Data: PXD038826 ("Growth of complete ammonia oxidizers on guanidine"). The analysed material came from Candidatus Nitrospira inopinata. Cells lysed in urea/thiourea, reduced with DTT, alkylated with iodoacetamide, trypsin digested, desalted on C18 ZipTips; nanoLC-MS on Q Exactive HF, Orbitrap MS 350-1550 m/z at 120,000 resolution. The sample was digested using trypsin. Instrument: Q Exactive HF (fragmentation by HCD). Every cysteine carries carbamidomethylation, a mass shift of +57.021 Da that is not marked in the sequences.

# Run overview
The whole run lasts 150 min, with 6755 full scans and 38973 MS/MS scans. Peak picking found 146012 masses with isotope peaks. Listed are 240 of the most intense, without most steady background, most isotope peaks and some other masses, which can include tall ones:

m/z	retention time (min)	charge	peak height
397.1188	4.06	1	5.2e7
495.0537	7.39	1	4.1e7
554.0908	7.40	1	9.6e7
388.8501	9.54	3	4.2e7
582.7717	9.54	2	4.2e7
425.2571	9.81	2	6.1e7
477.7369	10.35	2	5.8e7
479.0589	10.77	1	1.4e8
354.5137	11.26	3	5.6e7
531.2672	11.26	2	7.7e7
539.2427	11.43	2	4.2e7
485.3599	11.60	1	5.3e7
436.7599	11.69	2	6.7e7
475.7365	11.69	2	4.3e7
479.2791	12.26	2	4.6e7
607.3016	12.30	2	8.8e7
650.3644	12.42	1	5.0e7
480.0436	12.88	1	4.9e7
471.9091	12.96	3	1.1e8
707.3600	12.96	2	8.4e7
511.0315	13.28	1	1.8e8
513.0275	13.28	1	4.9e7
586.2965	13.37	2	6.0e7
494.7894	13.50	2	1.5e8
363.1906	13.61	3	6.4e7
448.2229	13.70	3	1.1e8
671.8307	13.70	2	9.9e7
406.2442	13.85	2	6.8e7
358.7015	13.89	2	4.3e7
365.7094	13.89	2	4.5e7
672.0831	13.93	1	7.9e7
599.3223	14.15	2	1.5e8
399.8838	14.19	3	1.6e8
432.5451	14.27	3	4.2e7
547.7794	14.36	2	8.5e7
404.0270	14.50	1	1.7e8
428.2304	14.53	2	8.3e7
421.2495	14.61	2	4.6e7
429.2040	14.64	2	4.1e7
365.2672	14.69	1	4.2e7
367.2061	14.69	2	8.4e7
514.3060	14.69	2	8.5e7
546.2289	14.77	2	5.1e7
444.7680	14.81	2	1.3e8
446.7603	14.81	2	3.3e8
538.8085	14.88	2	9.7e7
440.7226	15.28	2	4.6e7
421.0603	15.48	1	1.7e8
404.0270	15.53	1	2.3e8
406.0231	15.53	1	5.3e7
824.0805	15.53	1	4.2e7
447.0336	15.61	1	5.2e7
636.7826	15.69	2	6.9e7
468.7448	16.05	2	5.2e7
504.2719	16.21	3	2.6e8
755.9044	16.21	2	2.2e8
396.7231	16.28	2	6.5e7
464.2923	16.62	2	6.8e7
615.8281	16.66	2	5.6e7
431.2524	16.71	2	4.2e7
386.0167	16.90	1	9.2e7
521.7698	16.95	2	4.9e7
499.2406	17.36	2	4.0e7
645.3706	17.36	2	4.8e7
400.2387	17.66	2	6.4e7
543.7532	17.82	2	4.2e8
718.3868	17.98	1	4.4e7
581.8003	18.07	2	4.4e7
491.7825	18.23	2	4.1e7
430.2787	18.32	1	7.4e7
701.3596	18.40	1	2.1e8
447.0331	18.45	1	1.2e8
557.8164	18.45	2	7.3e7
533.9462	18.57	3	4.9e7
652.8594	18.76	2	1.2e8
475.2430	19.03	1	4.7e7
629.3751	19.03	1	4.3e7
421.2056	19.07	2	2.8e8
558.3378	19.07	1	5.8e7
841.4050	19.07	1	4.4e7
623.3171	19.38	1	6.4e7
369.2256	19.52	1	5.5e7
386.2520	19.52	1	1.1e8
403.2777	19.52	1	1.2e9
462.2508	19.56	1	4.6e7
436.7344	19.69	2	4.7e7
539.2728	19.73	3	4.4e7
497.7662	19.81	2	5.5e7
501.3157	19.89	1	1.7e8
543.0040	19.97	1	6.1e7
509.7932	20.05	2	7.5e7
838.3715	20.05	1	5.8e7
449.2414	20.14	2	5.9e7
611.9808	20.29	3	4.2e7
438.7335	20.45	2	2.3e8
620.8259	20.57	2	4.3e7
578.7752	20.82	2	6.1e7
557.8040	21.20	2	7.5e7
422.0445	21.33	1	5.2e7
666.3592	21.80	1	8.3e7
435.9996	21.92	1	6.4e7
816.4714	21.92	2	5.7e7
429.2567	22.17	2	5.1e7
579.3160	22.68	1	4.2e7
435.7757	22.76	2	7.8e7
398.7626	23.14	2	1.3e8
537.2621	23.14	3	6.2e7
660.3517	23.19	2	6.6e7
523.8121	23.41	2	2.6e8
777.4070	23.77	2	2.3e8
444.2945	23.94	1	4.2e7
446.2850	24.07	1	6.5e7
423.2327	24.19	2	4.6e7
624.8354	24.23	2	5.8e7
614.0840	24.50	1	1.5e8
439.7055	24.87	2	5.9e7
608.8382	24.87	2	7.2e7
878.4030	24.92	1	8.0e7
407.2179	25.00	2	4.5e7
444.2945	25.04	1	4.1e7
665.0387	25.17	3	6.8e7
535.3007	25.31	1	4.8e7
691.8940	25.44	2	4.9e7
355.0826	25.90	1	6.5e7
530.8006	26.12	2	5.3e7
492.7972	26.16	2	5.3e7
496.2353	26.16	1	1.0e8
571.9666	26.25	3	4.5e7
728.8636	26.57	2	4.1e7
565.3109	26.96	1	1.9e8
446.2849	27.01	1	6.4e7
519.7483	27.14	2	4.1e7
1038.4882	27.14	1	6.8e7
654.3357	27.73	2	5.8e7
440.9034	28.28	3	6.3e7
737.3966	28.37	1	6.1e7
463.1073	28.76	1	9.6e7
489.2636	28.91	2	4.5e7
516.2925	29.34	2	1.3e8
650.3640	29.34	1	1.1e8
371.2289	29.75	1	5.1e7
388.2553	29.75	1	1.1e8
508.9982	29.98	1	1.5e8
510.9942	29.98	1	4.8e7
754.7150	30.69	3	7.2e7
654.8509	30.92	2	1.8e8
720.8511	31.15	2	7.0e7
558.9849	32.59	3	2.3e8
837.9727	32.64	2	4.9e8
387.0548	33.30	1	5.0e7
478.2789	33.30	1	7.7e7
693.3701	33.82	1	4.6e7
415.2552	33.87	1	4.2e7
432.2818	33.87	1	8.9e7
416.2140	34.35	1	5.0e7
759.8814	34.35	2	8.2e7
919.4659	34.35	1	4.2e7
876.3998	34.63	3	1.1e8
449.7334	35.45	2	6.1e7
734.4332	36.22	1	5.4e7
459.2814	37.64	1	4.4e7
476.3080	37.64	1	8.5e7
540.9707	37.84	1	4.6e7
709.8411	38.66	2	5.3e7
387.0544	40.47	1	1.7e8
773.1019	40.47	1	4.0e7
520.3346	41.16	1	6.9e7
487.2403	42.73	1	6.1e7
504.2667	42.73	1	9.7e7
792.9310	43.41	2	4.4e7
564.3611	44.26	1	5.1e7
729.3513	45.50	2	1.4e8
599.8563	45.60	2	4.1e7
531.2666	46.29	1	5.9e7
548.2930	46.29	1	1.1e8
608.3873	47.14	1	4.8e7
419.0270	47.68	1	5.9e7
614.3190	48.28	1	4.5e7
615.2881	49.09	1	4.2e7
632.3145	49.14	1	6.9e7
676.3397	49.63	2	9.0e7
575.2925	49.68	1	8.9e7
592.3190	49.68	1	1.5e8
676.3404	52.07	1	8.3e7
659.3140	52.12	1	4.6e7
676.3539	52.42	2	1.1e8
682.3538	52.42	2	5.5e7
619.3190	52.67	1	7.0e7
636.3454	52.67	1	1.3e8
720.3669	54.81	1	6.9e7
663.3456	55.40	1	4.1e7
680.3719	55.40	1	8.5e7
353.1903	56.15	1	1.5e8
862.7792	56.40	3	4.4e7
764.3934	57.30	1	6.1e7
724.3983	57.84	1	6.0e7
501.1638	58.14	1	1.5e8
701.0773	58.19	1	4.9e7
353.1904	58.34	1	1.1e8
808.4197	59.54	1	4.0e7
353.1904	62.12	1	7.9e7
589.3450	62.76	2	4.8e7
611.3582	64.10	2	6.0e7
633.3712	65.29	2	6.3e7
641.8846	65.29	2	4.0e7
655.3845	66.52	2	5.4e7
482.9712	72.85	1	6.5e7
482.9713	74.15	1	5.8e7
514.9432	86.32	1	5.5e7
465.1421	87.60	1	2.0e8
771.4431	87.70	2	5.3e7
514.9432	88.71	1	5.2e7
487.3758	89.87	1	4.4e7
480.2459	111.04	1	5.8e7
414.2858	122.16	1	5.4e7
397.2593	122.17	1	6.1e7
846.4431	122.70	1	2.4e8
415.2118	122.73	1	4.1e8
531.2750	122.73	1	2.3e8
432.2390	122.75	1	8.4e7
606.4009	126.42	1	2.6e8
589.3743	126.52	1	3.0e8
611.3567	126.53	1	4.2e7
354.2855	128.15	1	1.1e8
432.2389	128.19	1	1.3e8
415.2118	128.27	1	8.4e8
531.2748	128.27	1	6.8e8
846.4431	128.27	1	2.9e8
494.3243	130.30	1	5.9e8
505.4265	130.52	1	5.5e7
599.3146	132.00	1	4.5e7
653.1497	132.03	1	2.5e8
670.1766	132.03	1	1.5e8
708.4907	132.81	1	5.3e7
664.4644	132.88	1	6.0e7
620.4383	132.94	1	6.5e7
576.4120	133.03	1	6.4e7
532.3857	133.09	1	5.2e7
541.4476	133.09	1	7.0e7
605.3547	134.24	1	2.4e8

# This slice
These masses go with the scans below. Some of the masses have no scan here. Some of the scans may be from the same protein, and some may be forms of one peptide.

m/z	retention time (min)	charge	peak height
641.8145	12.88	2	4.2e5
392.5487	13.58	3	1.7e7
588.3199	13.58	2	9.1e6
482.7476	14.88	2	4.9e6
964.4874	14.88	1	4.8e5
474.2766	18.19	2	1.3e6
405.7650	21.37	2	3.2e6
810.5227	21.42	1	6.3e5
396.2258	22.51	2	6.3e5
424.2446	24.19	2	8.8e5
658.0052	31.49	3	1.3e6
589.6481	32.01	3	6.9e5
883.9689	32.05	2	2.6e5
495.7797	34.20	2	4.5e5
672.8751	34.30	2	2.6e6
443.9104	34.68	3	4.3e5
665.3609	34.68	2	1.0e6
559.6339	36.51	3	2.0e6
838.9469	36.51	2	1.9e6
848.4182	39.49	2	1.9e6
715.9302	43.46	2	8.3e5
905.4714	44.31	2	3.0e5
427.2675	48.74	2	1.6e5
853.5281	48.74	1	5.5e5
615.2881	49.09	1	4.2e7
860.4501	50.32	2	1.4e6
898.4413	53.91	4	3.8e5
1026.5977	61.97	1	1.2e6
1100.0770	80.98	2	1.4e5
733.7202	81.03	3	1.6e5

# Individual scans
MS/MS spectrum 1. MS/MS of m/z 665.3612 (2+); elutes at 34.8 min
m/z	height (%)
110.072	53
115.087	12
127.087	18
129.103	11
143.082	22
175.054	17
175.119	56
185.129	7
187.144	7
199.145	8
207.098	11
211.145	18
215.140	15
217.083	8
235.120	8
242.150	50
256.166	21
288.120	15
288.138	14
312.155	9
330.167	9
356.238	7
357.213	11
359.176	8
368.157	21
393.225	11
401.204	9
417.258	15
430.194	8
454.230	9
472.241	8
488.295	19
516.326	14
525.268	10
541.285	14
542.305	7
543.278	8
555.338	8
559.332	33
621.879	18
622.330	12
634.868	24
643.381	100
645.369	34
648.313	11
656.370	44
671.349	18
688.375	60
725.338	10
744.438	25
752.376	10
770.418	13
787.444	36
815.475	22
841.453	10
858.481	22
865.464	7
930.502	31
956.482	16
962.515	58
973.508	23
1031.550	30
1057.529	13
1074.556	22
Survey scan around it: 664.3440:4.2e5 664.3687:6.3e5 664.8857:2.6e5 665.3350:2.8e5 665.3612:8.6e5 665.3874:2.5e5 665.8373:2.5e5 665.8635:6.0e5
ID: AALTDAVEAAAK(carb)R
Confidence: 90%
Fragment matches: 175.119 y(1); 417.258 y(3); 488.295 y(4); 559.332 y(5); 688.375 y(6); 787.444 y(7); 858.481 y(8); 973.508 y(9); 1074.556 y(10); 143.082 b(2); 256.166 b(3); 357.213 b(4); 472.241 b(5); 543.278 b(6); 542.305 y(5)-17; 671.349 y(6)-17; 770.418 y(7)-17; 841.453 y(8)-17; 956.482 y(9)-17; 1057.529 y(10)-17; 454.230 b(5)-18; 525.268 b(6)-18; 115.087 a(2); 288.120 int. TDA; 312.155 int. LTD-18; 330.167 int. LTD; 401.204 int. ALTD

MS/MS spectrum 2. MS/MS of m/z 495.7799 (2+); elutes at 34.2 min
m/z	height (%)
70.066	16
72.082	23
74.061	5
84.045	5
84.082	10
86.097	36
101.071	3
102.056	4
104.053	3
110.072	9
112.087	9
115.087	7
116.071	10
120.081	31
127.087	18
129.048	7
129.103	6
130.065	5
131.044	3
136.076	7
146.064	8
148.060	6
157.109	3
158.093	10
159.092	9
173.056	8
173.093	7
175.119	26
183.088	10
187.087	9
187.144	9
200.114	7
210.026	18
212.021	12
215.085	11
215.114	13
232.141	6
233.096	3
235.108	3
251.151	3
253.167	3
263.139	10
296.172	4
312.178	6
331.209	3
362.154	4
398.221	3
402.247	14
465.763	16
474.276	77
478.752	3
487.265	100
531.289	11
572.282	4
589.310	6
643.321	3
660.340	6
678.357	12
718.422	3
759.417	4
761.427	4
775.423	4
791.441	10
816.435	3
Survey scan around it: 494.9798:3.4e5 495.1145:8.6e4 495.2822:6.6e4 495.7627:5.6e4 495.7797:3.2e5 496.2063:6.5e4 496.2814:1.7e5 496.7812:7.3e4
ID: (carb)-RLFEAVGR
Confidence: 85%
Fragment matches: 175.119 y(1); 232.141 y(2); 331.209 y(3); 402.247 y(4); 531.289 y(5); 678.357 y(6); 791.441 y(7); 200.114 b(1); 589.310 b(4); 759.417 b(6); 816.435 b(7); 157.109 y(1)-18; 158.093 y(1)-17; 215.114 y(2)-17; 296.172 b(2)-17; 572.282 b(4)-17; 643.321 b(5)-17; 487.265 prec-17^2+; 72.082 immonium V; 84.045 immonium E-18; 86.097 immonium L/I; 102.056 immonium E; 112.087 immonium R-17; 120.081 immonium F

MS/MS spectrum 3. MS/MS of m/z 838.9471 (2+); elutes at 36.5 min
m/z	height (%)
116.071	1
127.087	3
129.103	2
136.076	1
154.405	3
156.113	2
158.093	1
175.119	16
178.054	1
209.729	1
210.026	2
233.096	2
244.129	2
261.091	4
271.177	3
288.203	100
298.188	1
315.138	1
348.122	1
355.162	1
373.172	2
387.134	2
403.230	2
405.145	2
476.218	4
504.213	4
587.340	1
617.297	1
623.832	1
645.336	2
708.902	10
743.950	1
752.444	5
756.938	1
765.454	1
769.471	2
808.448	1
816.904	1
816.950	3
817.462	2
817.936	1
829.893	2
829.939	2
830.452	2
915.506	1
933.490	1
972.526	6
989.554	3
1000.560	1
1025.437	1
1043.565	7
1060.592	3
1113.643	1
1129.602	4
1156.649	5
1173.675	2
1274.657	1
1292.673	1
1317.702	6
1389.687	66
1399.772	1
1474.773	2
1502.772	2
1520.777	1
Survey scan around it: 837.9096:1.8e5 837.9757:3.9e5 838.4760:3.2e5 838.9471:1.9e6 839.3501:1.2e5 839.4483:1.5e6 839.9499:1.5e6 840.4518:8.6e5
ID: MESGVIAGYPLRDIR
Confidence: 99%
Fragment matches: 175.119 y(1); 288.203 y(2); 403.230 y(3); 769.471 y(6); 989.554 y(8); 1060.592 y(9); 1173.675 y(10); 587.340 y(10)^2+; 708.902 y(13)^2+; 261.091 b(2); 348.122 b(3); 405.145 b(4); 504.213 b(5); 617.297 b(6); 1274.657 b(12); 1389.687 b(13); 1502.772 b(14); 158.093 y(1)-17; 271.177 y(2)-17; 752.444 y(6)-17; 915.506 y(7)-17; 972.526 y(8)-17; 1043.565 y(9)-17; 1156.649 y(10)-17; 1399.772 y(13)-17; 387.134 b(4)-18; 233.096 a(2); 476.218 a(5); 1474.773 a(14); 829.939 prec-18^2+; 244.129 int. SGV; 373.172 int. ESGV; 136.076 immonium Y

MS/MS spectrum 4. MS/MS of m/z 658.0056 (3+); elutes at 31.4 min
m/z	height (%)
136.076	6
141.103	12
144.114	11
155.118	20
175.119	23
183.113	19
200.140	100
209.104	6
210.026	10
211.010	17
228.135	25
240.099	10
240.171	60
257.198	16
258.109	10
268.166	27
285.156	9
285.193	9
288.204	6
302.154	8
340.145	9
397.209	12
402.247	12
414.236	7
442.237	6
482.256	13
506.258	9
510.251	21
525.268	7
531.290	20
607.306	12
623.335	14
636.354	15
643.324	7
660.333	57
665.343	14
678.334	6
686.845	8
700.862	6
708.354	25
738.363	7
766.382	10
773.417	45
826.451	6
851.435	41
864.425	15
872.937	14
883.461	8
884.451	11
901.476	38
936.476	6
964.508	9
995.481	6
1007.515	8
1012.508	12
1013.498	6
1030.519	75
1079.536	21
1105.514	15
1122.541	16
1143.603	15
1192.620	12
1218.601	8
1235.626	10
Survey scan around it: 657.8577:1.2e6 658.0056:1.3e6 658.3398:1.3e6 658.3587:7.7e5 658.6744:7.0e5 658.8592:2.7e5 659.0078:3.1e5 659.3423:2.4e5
ID: none found

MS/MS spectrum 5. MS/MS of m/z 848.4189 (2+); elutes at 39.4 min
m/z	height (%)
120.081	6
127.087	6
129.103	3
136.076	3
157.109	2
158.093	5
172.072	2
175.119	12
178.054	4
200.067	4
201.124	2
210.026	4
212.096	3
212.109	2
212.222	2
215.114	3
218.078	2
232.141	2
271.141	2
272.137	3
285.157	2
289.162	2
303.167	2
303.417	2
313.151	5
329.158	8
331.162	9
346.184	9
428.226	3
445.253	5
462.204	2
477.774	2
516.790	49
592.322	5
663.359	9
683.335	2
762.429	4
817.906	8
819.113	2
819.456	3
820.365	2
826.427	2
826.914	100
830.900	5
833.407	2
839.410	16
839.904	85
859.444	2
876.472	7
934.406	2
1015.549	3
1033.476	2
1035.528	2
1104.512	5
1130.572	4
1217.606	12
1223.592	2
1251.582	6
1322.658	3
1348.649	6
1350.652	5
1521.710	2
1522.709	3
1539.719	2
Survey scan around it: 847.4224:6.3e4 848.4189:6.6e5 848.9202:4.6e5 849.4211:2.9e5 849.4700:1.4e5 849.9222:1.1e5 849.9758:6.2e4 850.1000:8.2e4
ID: (carb)-SSLMSDRNVAFVGGGR
Confidence: 90%
Fragment matches: 175.119 y(1); 232.141 y(2); 289.162 y(3); 346.184 y(4); 445.253 y(5); 592.322 y(6); 663.359 y(7); 762.429 y(8); 876.472 y(9); 516.790 y(10)^2+; 683.335 y(13)^2+; 218.078 b(2); 331.162 b(3); 462.204 b(4); 820.365 b(7); 934.406 b(8); 1033.476 b(9); 1104.512 b(10); 1251.582 b(11); 1350.652 b(12); 1521.710 b(15); 157.109 y(1)-18; 158.093 y(1)-17; 215.114 y(2)-17; 272.137 y(3)-17; 329.158 y(4)-17; 428.226 y(5)-17; 859.444 y(9)-17; 1015.549 y(10)-17; 1130.572 y(11)-17; 1217.606 y(12)-17; 1348.649 y(13)-17; 200.067 b(2)-18; 313.151 b(3)-18; 303.167 a(3); 1223.592 a(11); 1322.658 a(12); 839.410 prec-18^2+; 839.904 prec-17^2+; 172.072 int. GGG; 201.124 int. SL; 271.141 int. VGGG; 285.157 int. NVA; 120.081 immonium F; 1522.709 b(15) isotope

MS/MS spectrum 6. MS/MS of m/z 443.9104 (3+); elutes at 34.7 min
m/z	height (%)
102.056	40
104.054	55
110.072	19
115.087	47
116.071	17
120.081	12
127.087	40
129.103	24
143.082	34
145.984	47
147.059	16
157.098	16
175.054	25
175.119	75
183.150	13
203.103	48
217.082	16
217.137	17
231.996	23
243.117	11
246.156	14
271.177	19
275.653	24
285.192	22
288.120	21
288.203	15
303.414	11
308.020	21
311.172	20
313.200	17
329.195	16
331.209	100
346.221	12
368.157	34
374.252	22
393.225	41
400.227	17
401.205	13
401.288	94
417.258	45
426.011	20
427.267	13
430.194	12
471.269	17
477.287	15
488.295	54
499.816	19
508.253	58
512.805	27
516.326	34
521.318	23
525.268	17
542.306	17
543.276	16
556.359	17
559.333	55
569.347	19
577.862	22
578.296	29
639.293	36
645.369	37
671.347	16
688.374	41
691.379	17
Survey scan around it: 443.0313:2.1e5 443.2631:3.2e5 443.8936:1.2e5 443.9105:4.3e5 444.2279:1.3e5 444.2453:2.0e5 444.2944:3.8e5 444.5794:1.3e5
The same neutral mass as scan 1, at another charge and at about the same time. Recurring here: that scan's b(2), b(6), y(1), y(3), y(4), y(5) and y(6).
ID: AALTDAVEAAAK(carb)R
Confidence: 90%
Fragment matches: 175.119 y(1); 346.221 y(2); 417.258 y(3); 488.295 y(4); 559.333 y(5); 688.374 y(6); 143.082 b(2); 543.276 b(6); 329.195 y(2)-17; 400.227 y(3)-17; 471.269 y(4)-17; 542.306 y(5)-17; 671.347 y(6)-17; 525.268 b(6)-18; 115.087 a(2); 288.120 int. TDA; 401.205 int. ALTD; 102.056 immonium E

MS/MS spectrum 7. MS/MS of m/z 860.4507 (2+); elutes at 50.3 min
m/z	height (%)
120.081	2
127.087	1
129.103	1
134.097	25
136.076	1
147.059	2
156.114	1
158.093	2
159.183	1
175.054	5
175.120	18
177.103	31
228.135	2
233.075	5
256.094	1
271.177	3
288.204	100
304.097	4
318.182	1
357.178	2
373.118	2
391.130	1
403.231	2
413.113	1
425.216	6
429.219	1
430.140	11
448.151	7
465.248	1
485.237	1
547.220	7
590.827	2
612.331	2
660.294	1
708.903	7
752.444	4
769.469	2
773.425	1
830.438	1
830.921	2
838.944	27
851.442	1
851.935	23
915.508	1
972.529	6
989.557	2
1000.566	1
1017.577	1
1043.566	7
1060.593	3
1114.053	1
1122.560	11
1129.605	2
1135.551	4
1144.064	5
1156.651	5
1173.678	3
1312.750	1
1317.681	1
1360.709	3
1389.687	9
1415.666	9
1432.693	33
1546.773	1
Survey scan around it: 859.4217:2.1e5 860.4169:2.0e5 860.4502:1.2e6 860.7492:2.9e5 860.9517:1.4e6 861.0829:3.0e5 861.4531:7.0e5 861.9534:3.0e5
Relative to scan 3, the neutral mass is about 43.01 Da heavier. Recurring here: scan 3's y(1), y(2), y(3), y(6), y(8), y(9), y(10) and y(13)^2+. Shifted by that mass: scan 3's b(2) to 304.097, b(3) to 391.130, b(4) to 448.151, b(5) to 547.220, b(13) to 1432.693.
ID: (carb)-MESGVIAGYPLRDIR
Confidence: 90%
Fragment matches: 175.120 y(1); 288.204 y(2); 403.231 y(3); 769.469 y(6); 989.557 y(8); 1060.593 y(9); 1173.678 y(10); 708.903 y(13)^2+; 773.425 y(14)^2+; 175.054 b(1); 304.097 b(2); 391.130 b(3); 448.151 b(4); 547.220 b(5); 1432.693 b(13); 158.093 y(1)-17; 271.177 y(2)-17; 752.444 y(6)-17; 915.508 y(7)-17; 972.529 y(8)-17; 1043.566 y(9)-17; 1156.651 y(10)-17; 1312.750 y(12)-17; 373.118 b(3)-18; 430.140 b(4)-18; 1415.666 b(13)-17; 147.059 a(1); 851.442 prec-18^2+; 851.935 prec-17^2+; 136.076 immonium Y

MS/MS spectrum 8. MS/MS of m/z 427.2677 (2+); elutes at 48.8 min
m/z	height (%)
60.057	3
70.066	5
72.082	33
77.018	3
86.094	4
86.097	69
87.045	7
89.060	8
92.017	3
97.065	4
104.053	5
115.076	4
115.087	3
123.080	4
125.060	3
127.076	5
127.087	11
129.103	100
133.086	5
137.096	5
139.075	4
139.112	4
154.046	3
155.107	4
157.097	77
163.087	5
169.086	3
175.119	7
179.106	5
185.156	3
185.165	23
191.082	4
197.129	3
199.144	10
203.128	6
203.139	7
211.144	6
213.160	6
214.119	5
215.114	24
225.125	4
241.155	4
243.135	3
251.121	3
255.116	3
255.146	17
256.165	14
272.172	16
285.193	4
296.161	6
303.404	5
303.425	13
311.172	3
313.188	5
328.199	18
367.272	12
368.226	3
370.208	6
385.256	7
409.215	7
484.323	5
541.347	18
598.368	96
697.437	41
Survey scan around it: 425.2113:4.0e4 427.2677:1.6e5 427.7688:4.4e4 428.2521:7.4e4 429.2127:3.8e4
ID: (carb)-IVGGVIPR
Confidence: 90%
Fragment matches: 175.119 y(1); 272.172 y(2); 385.256 y(3); 484.323 y(4); 541.347 y(5); 598.368 y(6); 697.437 y(7); 157.097 b(1); 256.165 b(2); 313.188 b(3); 370.208 b(4); 255.146 y(2)-17; 368.226 y(3)-17; 129.103 a(1); 285.193 a(3); 185.165 int. VI-28; 211.144 int. IP; 213.160 int. VI; 214.119 int. VGG; 70.066 immonium P; 72.082 immonium V; 86.097 immonium L/I

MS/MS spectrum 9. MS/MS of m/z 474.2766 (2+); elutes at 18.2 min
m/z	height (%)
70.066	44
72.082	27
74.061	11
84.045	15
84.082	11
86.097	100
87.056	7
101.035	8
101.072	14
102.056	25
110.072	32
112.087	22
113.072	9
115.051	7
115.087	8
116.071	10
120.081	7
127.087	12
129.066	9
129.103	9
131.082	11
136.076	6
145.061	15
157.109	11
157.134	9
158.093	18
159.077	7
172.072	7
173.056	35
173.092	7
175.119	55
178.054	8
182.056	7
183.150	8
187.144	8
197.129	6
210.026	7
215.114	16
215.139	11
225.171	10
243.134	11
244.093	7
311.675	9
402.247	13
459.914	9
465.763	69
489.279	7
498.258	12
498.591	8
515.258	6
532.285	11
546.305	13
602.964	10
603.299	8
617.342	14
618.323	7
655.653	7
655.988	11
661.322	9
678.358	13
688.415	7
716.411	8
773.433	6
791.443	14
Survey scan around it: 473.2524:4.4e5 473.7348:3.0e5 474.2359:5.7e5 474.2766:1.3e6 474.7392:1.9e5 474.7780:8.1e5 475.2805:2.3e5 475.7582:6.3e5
Against scan 2, the neutral mass is about 43.01 Da lighter. The peaks in common include that scan's y(1), y(4), y(6) and y(7). Moved by the same mass: scan 2's b(4) to 546.305, b(6) to 716.411, b(7) to 773.433.
ID: RLFEAVGR
Confidence: 99%
Fragment matches: 175.119 y(1); 402.247 y(4); 678.358 y(6); 791.443 y(7); 546.305 b(4); 617.342 b(5); 716.411 b(6); 773.433 b(7); 157.109 y(1)-18; 158.093 y(1)-17; 215.114 y(2)-17; 688.415 a(6); 465.763 prec-17^2+; 72.082 immonium V; 84.045 immonium E-18; 86.097 immonium L/I; 102.056 immonium E; 112.087 immonium R-17; 120.081 immonium F

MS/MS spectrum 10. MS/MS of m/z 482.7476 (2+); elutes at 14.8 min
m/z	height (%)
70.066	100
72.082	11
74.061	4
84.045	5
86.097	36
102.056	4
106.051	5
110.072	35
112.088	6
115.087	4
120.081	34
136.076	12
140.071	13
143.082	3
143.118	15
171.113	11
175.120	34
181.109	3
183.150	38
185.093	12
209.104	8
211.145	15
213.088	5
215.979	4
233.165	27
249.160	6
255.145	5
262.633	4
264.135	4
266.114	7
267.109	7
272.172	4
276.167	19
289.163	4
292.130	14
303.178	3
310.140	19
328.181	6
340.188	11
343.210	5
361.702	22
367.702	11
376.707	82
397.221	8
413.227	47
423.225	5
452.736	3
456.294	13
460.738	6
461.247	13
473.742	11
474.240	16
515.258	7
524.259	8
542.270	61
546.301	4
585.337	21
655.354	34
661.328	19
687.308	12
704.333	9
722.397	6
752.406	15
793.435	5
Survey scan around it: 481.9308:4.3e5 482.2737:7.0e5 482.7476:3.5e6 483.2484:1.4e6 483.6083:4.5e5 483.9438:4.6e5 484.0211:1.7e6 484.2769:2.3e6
ID: (pyro)-QTPLEHTR
Confidence: 99%
Fragment matches: 175.120 y(1); 276.167 y(2); 413.227 y(3); 542.270 y(4); 655.354 y(5); 328.181 y(5)^2+; 752.406 y(6); 376.707 y(6)^2+; 213.088 b(2); 310.140 b(3); 423.225 b(4); 524.259 y(4)-18; 262.633 y(4)-18^2+; 367.702 y(6)-18^2+; 292.130 b(3)-18; 84.045 a(1); 185.093 a(2); 473.742 prec-18^2+; 183.150 int. PL-28; 211.145 int. PL; 267.109 int. EH; 340.188 int. PLE; 70.066 immonium P; 74.061 immonium T; 86.097 immonium L/I; 102.056 immonium E; 110.072 immonium H; 112.088 immonium R-17

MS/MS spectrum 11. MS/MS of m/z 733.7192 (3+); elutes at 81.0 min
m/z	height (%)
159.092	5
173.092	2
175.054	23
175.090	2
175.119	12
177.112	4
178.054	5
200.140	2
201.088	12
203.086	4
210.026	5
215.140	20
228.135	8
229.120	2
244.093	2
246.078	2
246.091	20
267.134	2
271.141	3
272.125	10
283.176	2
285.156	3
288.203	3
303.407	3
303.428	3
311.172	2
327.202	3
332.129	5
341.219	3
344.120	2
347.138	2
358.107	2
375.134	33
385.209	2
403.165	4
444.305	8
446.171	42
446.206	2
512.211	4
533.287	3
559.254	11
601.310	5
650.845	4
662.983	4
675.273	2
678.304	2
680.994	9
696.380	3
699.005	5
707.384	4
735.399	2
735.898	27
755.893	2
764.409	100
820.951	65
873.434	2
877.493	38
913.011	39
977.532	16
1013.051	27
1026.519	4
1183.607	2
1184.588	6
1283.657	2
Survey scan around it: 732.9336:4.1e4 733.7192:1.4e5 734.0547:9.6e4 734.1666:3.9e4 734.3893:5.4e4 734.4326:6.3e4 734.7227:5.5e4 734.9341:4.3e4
ID: (carb)-MAEALIGGLVSAGLCGPDRIR
Confidence: 90%
Fragment matches: 175.119 y(1); 288.203 y(2); 444.305 y(3); 873.434 y(7); 601.310 y(11)^2+; 650.845 y(12)^2+; 707.384 y(13)^2+; 735.898 y(14)^2+; 764.409 y(15)^2+; 820.951 y(16)^2+; 877.493 y(17)^2+; 913.011 y(18)^2+; 977.532 y(19)^2+; 1013.051 y(20)^2+; 175.054 b(1); 246.091 b(2); 375.134 b(3); 446.171 b(4); 559.254 b(5); 696.380 y(6)-17; 1026.519 y(9)-17; 1183.607 y(11)-18; 1184.588 y(11)-17; 1283.657 y(12)-17; 755.893 y(15)-17^2+; 347.138 a(3); 173.092 int. AE-28; 201.088 int. AE; 228.135 int. IGG; 272.125 int. AEA; 327.202 int. GGLV; 341.219 int. LIGG; 385.209 int. AEAL

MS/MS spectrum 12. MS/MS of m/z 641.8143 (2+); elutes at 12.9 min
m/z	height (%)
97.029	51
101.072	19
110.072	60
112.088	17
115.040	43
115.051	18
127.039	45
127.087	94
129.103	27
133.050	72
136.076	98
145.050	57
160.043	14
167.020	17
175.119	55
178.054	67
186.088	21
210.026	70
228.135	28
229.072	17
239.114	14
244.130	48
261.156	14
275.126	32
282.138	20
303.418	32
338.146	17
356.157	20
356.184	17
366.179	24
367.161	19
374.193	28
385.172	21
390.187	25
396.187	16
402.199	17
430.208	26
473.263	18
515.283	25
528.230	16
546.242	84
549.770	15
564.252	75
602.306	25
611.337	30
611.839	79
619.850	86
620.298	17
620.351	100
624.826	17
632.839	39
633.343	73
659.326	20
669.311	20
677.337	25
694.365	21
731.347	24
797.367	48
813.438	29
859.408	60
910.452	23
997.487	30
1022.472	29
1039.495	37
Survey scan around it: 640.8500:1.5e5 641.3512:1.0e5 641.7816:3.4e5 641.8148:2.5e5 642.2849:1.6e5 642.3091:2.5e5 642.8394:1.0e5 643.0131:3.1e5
ID: (ac)-AATSIQQNHDR
Confidence: 75%
Fragment matches: 175.119 y(1); 669.311 y(5); 797.367 y(6); 910.452 y(7); 997.487 y(8); 549.770 y(9)^2+; 546.242 b(10)-17^2+; 101.072 immonium Q; 110.072 immonium H; 112.088 immonium R-17

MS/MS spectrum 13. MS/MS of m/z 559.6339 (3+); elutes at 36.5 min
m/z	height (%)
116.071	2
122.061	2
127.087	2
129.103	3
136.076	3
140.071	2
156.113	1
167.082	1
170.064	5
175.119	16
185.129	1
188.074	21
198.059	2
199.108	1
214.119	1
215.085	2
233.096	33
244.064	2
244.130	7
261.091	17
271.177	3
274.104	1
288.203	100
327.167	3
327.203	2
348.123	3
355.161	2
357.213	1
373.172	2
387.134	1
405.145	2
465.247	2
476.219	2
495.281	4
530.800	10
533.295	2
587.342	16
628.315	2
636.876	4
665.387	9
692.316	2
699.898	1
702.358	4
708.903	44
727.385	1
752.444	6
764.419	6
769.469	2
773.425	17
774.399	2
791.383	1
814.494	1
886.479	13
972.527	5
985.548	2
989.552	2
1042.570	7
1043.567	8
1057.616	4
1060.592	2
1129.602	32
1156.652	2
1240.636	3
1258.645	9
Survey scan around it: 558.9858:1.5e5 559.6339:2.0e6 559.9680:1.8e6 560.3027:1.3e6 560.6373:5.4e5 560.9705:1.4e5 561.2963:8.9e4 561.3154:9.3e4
Same neutral mass as scan 3, in a different charge state and at about the same time. Recurring here: that scan's b(4), y(1), y(2), y(6), y(8), y(9), y(10)^2+ and y(13)^2+.
ID: MESGVIAGYPLRDIR
Confidence: 99%
Fragment matches: 175.119 y(1); 288.203 y(2); 769.469 y(6); 989.552 y(8); 495.281 y(8)^2+; 1060.592 y(9); 530.800 y(9)^2+; 587.342 y(10)^2+; 636.876 y(11)^2+; 665.387 y(12)^2+; 708.903 y(13)^2+; 773.425 y(14)^2+; 261.091 b(2); 348.123 b(3); 405.145 b(4); 271.177 y(2)-17; 752.444 y(6)-17; 972.527 y(8)-17; 1043.567 y(9)-17; 1156.652 y(10)-17; 699.898 y(13)-18^2+; 764.419 y(14)-18^2+; 387.134 b(4)-18; 233.096 a(2); 185.129 int. IA; 244.130 int. SGV; 274.104 int. ESG; 357.213 int. SGVI; 373.172 int. ESGV; 136.076 immonium Y

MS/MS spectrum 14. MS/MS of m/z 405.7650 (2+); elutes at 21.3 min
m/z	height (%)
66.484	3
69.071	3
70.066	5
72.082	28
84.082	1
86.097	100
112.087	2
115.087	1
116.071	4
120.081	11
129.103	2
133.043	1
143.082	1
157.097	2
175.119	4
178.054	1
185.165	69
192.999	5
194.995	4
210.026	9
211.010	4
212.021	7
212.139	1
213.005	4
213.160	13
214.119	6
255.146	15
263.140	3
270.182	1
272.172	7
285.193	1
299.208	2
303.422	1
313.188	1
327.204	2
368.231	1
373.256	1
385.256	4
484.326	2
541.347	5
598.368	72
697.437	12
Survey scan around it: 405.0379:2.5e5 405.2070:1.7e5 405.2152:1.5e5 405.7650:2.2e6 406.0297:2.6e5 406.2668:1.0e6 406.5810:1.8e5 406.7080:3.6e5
Against scan 8, the neutral mass is about 43.01 Da lighter. Shared peaks include scan 8's y(1), y(2), y(3), y(4), y(5), y(6) and y(7). Shifted by that mass: scan 8's b(2) to 213.160, b(3) to 270.182, b(4) to 327.204.
ID: IVGGVIPR
Confidence: 99%
Fragment matches: 175.119 y(1); 272.172 y(2); 385.256 y(3); 484.326 y(4); 541.347 y(5); 598.368 y(6); 697.437 y(7); 213.160 b(2); 270.182 b(3); 327.204 b(4); 255.146 y(2)-17; 368.231 y(3)-17; 185.165 a(2); 299.208 a(4); 129.103 int. VG-28; 157.097 int. VG; 214.119 int. VGG; 313.188 int. VGGV; 70.066 immonium P; 72.082 immonium V; 86.097 immonium L/I; 112.087 immonium R-17

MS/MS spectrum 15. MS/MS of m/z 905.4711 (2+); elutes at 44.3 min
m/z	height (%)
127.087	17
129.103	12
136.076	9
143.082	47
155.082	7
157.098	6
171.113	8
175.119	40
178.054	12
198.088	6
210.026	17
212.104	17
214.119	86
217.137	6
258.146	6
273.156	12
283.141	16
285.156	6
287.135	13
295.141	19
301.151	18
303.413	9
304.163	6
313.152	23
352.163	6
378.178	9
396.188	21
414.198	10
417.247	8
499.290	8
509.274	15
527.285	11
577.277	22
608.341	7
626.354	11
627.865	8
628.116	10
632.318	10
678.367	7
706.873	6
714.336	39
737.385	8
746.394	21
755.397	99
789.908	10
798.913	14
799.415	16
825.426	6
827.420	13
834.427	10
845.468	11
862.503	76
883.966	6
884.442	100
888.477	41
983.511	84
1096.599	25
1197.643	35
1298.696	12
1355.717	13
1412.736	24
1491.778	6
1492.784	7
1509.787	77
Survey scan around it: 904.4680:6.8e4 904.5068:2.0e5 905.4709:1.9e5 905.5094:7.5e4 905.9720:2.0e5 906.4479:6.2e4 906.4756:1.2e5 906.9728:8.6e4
ID: (carb)-VASPGGTTIVGLHCLER
Confidence: 90%
Fragment matches: 175.119 y(1); 304.163 y(2); 417.247 y(3); 577.277 y(4); 884.442 y(7); 1197.643 y(10); 1298.696 y(11); 1355.717 y(12); 1412.736 y(13); 706.873 y(13)^2+; 1509.787 y(14); 755.397 y(14)^2+; 798.913 y(15)^2+; 834.427 y(16)^2+; 143.082 b(1); 214.119 b(2); 301.151 b(3); 827.420 b(9); 983.511 b(11); 1096.599 b(12); 287.135 y(2)-17; 1491.778 y(14)-18; 746.394 y(14)-18^2+; 789.908 y(15)-18^2+; 825.426 y(16)-18^2+; 283.141 b(3)-18; 273.156 a(3); 127.087 int. PG-28; 129.103 int. VG-28; 155.082 int. PG; 157.098 int. VG; 171.113 int. GL; 212.104 int. PGG; 313.152 int. ASPG; 414.198 int. PGGTT; 527.285 int. PGGTTI; 799.415 y(15)^2+ isotope; 1492.784 y(14)-18 isotope

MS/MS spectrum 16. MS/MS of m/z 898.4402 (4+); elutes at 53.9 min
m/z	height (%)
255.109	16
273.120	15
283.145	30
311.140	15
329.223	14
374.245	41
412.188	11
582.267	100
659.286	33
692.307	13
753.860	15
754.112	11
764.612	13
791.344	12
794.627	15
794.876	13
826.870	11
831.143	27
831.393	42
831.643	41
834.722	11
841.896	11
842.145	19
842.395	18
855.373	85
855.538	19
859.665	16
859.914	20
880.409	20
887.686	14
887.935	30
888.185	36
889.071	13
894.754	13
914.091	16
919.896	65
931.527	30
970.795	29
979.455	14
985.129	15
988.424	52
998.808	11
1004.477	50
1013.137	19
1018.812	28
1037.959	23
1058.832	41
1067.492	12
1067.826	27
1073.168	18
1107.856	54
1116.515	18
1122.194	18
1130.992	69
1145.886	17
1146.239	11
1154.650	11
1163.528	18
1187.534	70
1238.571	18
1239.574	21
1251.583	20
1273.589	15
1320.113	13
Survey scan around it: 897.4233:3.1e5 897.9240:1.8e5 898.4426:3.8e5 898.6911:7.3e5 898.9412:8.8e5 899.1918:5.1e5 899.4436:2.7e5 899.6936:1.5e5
ID: unassigned

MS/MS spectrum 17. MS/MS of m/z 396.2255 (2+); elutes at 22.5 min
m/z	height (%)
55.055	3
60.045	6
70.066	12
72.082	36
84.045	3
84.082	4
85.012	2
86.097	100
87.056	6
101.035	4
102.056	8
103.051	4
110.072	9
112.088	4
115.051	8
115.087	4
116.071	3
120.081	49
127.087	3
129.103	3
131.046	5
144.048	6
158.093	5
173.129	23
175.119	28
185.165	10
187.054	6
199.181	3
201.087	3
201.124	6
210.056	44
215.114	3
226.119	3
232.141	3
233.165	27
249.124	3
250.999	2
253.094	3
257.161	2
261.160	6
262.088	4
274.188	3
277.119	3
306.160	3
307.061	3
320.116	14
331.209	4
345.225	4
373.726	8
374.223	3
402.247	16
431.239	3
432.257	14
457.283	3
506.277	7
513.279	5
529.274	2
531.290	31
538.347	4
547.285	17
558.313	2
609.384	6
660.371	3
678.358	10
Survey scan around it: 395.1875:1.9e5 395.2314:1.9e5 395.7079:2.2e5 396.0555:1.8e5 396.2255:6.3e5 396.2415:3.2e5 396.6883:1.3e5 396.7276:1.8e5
Compared with scan 9, this peptide measures about 156.10 Da lighter. Shared peaks include scan 9's y(1), y(4) and y(6).
ID: LFEAVGR
Confidence: 95%
Fragment matches: 175.119 y(1); 232.141 y(2); 331.209 y(3); 402.247 y(4); 531.290 y(5); 678.358 y(6); 261.160 b(2); 158.093 y(1)-17; 215.114 y(2)-17; 513.279 y(5)-18; 233.165 a(2); 201.087 int. EA; 249.124 int. FE-28; 277.119 int. FE; 72.082 immonium V; 84.045 immonium E-18; 86.097 immonium L/I; 102.056 immonium E; 112.088 immonium R-17; 120.081 immonium F

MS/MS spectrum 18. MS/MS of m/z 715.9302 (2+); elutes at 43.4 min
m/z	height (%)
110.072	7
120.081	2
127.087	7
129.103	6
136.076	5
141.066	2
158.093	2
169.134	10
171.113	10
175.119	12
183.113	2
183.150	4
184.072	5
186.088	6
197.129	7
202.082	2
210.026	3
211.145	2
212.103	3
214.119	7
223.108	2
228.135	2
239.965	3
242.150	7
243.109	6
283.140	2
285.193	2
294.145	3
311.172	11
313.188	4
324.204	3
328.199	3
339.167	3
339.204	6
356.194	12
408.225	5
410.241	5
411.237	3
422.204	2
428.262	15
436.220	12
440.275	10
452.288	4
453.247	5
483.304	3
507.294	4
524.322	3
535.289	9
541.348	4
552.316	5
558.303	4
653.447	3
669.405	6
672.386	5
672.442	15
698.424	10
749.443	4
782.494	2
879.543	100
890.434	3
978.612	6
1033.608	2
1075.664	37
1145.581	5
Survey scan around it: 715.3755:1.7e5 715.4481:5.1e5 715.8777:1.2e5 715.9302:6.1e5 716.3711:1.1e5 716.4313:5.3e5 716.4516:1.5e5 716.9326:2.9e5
ID: LGANPVPIQIPVGR
Confidence: 99%
Fragment matches: 175.119 y(1); 428.262 y(4); 541.348 y(5); 669.405 y(6); 782.494 y(7); 879.543 y(8); 440.275 y(8)^2+; 978.612 y(9); 1075.664 y(10); 171.113 b(2); 242.150 b(3); 356.194 b(4); 453.247 b(5); 552.316 b(6); 158.093 y(1)-17; 411.237 y(4)-17; 524.322 y(5)-17; 339.167 b(4)-17; 436.220 b(5)-17; 535.289 b(6)-17; 328.199 a(4); 169.134 int. PV-28; 183.150 int. PI-28; 186.088 int. AN; 197.129 int. PV; 211.145 int. PI; 212.103 int. NP; 243.109 int. GAN; 283.140 int. ANP; 311.172 int. NPV; 339.204 int. PIQ; 408.225 int. NPVP; 452.288 int. PIQI

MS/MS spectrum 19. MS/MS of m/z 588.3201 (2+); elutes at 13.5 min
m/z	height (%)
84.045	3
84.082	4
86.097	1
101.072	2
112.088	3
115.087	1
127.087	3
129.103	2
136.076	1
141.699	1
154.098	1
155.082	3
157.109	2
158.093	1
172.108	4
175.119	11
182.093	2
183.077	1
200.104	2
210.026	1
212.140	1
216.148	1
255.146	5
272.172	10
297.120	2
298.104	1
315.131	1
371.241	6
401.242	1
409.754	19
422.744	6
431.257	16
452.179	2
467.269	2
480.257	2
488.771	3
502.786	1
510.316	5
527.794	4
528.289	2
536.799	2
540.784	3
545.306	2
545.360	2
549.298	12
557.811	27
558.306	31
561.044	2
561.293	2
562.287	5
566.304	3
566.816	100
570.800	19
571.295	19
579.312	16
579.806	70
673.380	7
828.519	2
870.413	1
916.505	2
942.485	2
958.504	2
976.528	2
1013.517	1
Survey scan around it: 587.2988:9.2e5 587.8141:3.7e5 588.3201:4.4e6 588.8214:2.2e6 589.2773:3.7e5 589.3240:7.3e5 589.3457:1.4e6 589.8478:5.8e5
ID: QADK(carb)YRVPR
Confidence: 90%
Fragment matches: 175.119 y(1); 272.172 y(2); 371.241 y(3); 431.257 y(6)^2+; 976.528 y(7); 488.771 y(7)^2+; 200.104 b(2); 315.131 b(3); 157.109 y(1)-18; 158.093 y(1)-17; 255.146 y(2)-17; 510.316 y(4)-17; 673.380 y(5)-17; 422.744 y(6)-17^2+; 480.257 y(7)-17^2+; 182.093 b(2)-18; 183.077 b(2)-17; 297.120 b(3)-18; 298.104 b(3)-17; 101.072 a(1); 172.108 a(2); 579.312 prec-18^2+; 579.806 prec-17^2+; 84.045 immonium Q-17; 112.088 immonium R-17; 136.076 immonium Y

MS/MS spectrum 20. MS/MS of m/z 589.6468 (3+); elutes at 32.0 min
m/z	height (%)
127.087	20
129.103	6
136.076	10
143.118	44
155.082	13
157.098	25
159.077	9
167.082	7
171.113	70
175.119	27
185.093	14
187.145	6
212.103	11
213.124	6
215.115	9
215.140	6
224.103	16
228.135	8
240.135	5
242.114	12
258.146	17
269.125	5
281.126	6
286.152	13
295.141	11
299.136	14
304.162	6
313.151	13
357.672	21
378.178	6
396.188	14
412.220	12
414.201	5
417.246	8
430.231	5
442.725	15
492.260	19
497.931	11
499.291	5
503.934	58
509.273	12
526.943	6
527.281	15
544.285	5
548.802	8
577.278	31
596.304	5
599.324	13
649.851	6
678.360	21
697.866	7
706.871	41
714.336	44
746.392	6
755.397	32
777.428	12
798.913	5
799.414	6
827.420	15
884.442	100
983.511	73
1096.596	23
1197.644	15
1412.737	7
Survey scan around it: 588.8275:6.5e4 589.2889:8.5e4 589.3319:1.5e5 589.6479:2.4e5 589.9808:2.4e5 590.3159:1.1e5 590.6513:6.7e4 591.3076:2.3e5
Compared with scan 15, the neutral mass is about 43.01 Da lighter. Recurring here: that scan's y(3), y(4), y(7), y(10), y(13), y(13)^2+, y(14)^2+ and y(15)^2+. Shifted by that mass: scan 15's b(2) to 171.113, b(3) to 258.146.
ID: VASPGGTTIVGLHCLER
Confidence: 99%
Fragment matches: 175.119 y(1); 304.162 y(2); 417.246 y(3); 577.278 y(4); 714.336 y(5); 357.672 y(5)^2+; 827.420 y(6); 884.442 y(7); 442.725 y(7)^2+; 983.511 y(8); 492.260 y(8)^2+; 1096.596 y(9); 548.802 y(9)^2+; 1197.644 y(10); 599.324 y(10)^2+; 649.851 y(11)^2+; 678.360 y(12)^2+; 1412.737 y(13); 706.871 y(13)^2+; 755.397 y(14)^2+; 503.934 y(14)^3+; 798.913 y(15)^2+; 171.113 b(2); 258.146 b(3); 412.220 b(5); 286.152 y(2)-18; 697.866 y(13)-18^2+; 746.392 y(14)-18^2+; 240.135 b(3)-18; 143.118 a(2); 127.087 int. PG-28; 129.103 int. VG-28; 155.082 int. PG; 157.098 int. VG; 159.077 int. AS; 167.082 int. SP-18; 185.093 int. SP; 187.145 int. TI-28; 212.103 int. PGG; 215.140 int. TI; 224.103 int. SPG-18; 242.114 int. SPG; 299.136 int. SPGG; 313.151 int. ASPG; 414.201 int. PGGTT; 527.281 int. PGGTTI; 799.414 y(15)^2+ isotope

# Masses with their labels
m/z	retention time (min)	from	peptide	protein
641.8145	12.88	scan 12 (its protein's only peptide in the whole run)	(ac)-AATSIQQNHDR (uncertain)	Putative oxidoreductase, FAD-binding (A0A0S4KS62), if the peptide is right (rests on one peptide)
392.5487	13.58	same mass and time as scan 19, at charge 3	QADK(carb)YRVPR	fusA
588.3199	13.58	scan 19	QADK(carb)YRVPR	fusA
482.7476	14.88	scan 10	(pyro)-QTPLEHTR	fusA
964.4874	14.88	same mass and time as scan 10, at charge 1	(pyro)-QTPLEHTR	fusA
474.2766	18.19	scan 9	RLFEAVGR	proC
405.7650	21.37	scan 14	IVGGVIPR	fusA
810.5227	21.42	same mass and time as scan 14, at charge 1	IVGGVIPR	fusA
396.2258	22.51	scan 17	LFEAVGR	proC
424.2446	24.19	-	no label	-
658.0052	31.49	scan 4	no label	-
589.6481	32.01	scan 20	VASPGGTTIVGLHCLER	proC
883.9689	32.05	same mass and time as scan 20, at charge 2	VASPGGTTIVGLHCLER	proC
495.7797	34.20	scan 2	(carb)-RLFEAVGR	proC
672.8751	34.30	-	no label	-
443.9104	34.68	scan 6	AALTDAVEAAAK(carb)R	proC
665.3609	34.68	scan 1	AALTDAVEAAAK(carb)R	proC
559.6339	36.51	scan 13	MESGVIAGYPLRDIR	fusA
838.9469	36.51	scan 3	MESGVIAGYPLRDIR	fusA
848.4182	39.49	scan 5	(carb)-SSLMSDRNVAFVGGGR	proC
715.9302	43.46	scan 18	LGANPVPIQIPVGR	fusA
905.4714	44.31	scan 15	(carb)-VASPGGTTIVGLHCLER	proC
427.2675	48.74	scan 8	(carb)-IVGGVIPR	fusA
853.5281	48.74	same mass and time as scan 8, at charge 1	(carb)-IVGGVIPR	fusA
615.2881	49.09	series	probably a PEG-type polymer or detergent, one of a series 44.026 Da apart in neutral mass	-
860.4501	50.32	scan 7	(carb)-MESGVIAGYPLRDIR	fusA
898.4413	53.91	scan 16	no label	-
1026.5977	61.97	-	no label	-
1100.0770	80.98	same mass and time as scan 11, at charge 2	(carb)-MAEALIGGLVSAGLCGPDRIR	proC
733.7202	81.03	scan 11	(carb)-MAEALIGGLVSAGLCGPDRIR	proC

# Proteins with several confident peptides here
- Scans 1, 2, 5, 6, 9, 11, 15, 17 and 20: 6 peptides of Pyrroline-5-carboxylate reductase (proC, A0A0S4KNC4, Candidatus Nitrospira). These scans cover residues 2-38, 153-160, 233-249 and 254-266 of its 272 residues.
- Scans 3, 7, 8, 10, 13, 14, 18 and 19: 5 peptides of Elongation factor G (fusA, A0A0S4KTS3, Candidatus Nitrospira). These scans cover residues 4-11, 122-130, 155-168, 528-535 and 549-563 of its 693 residues.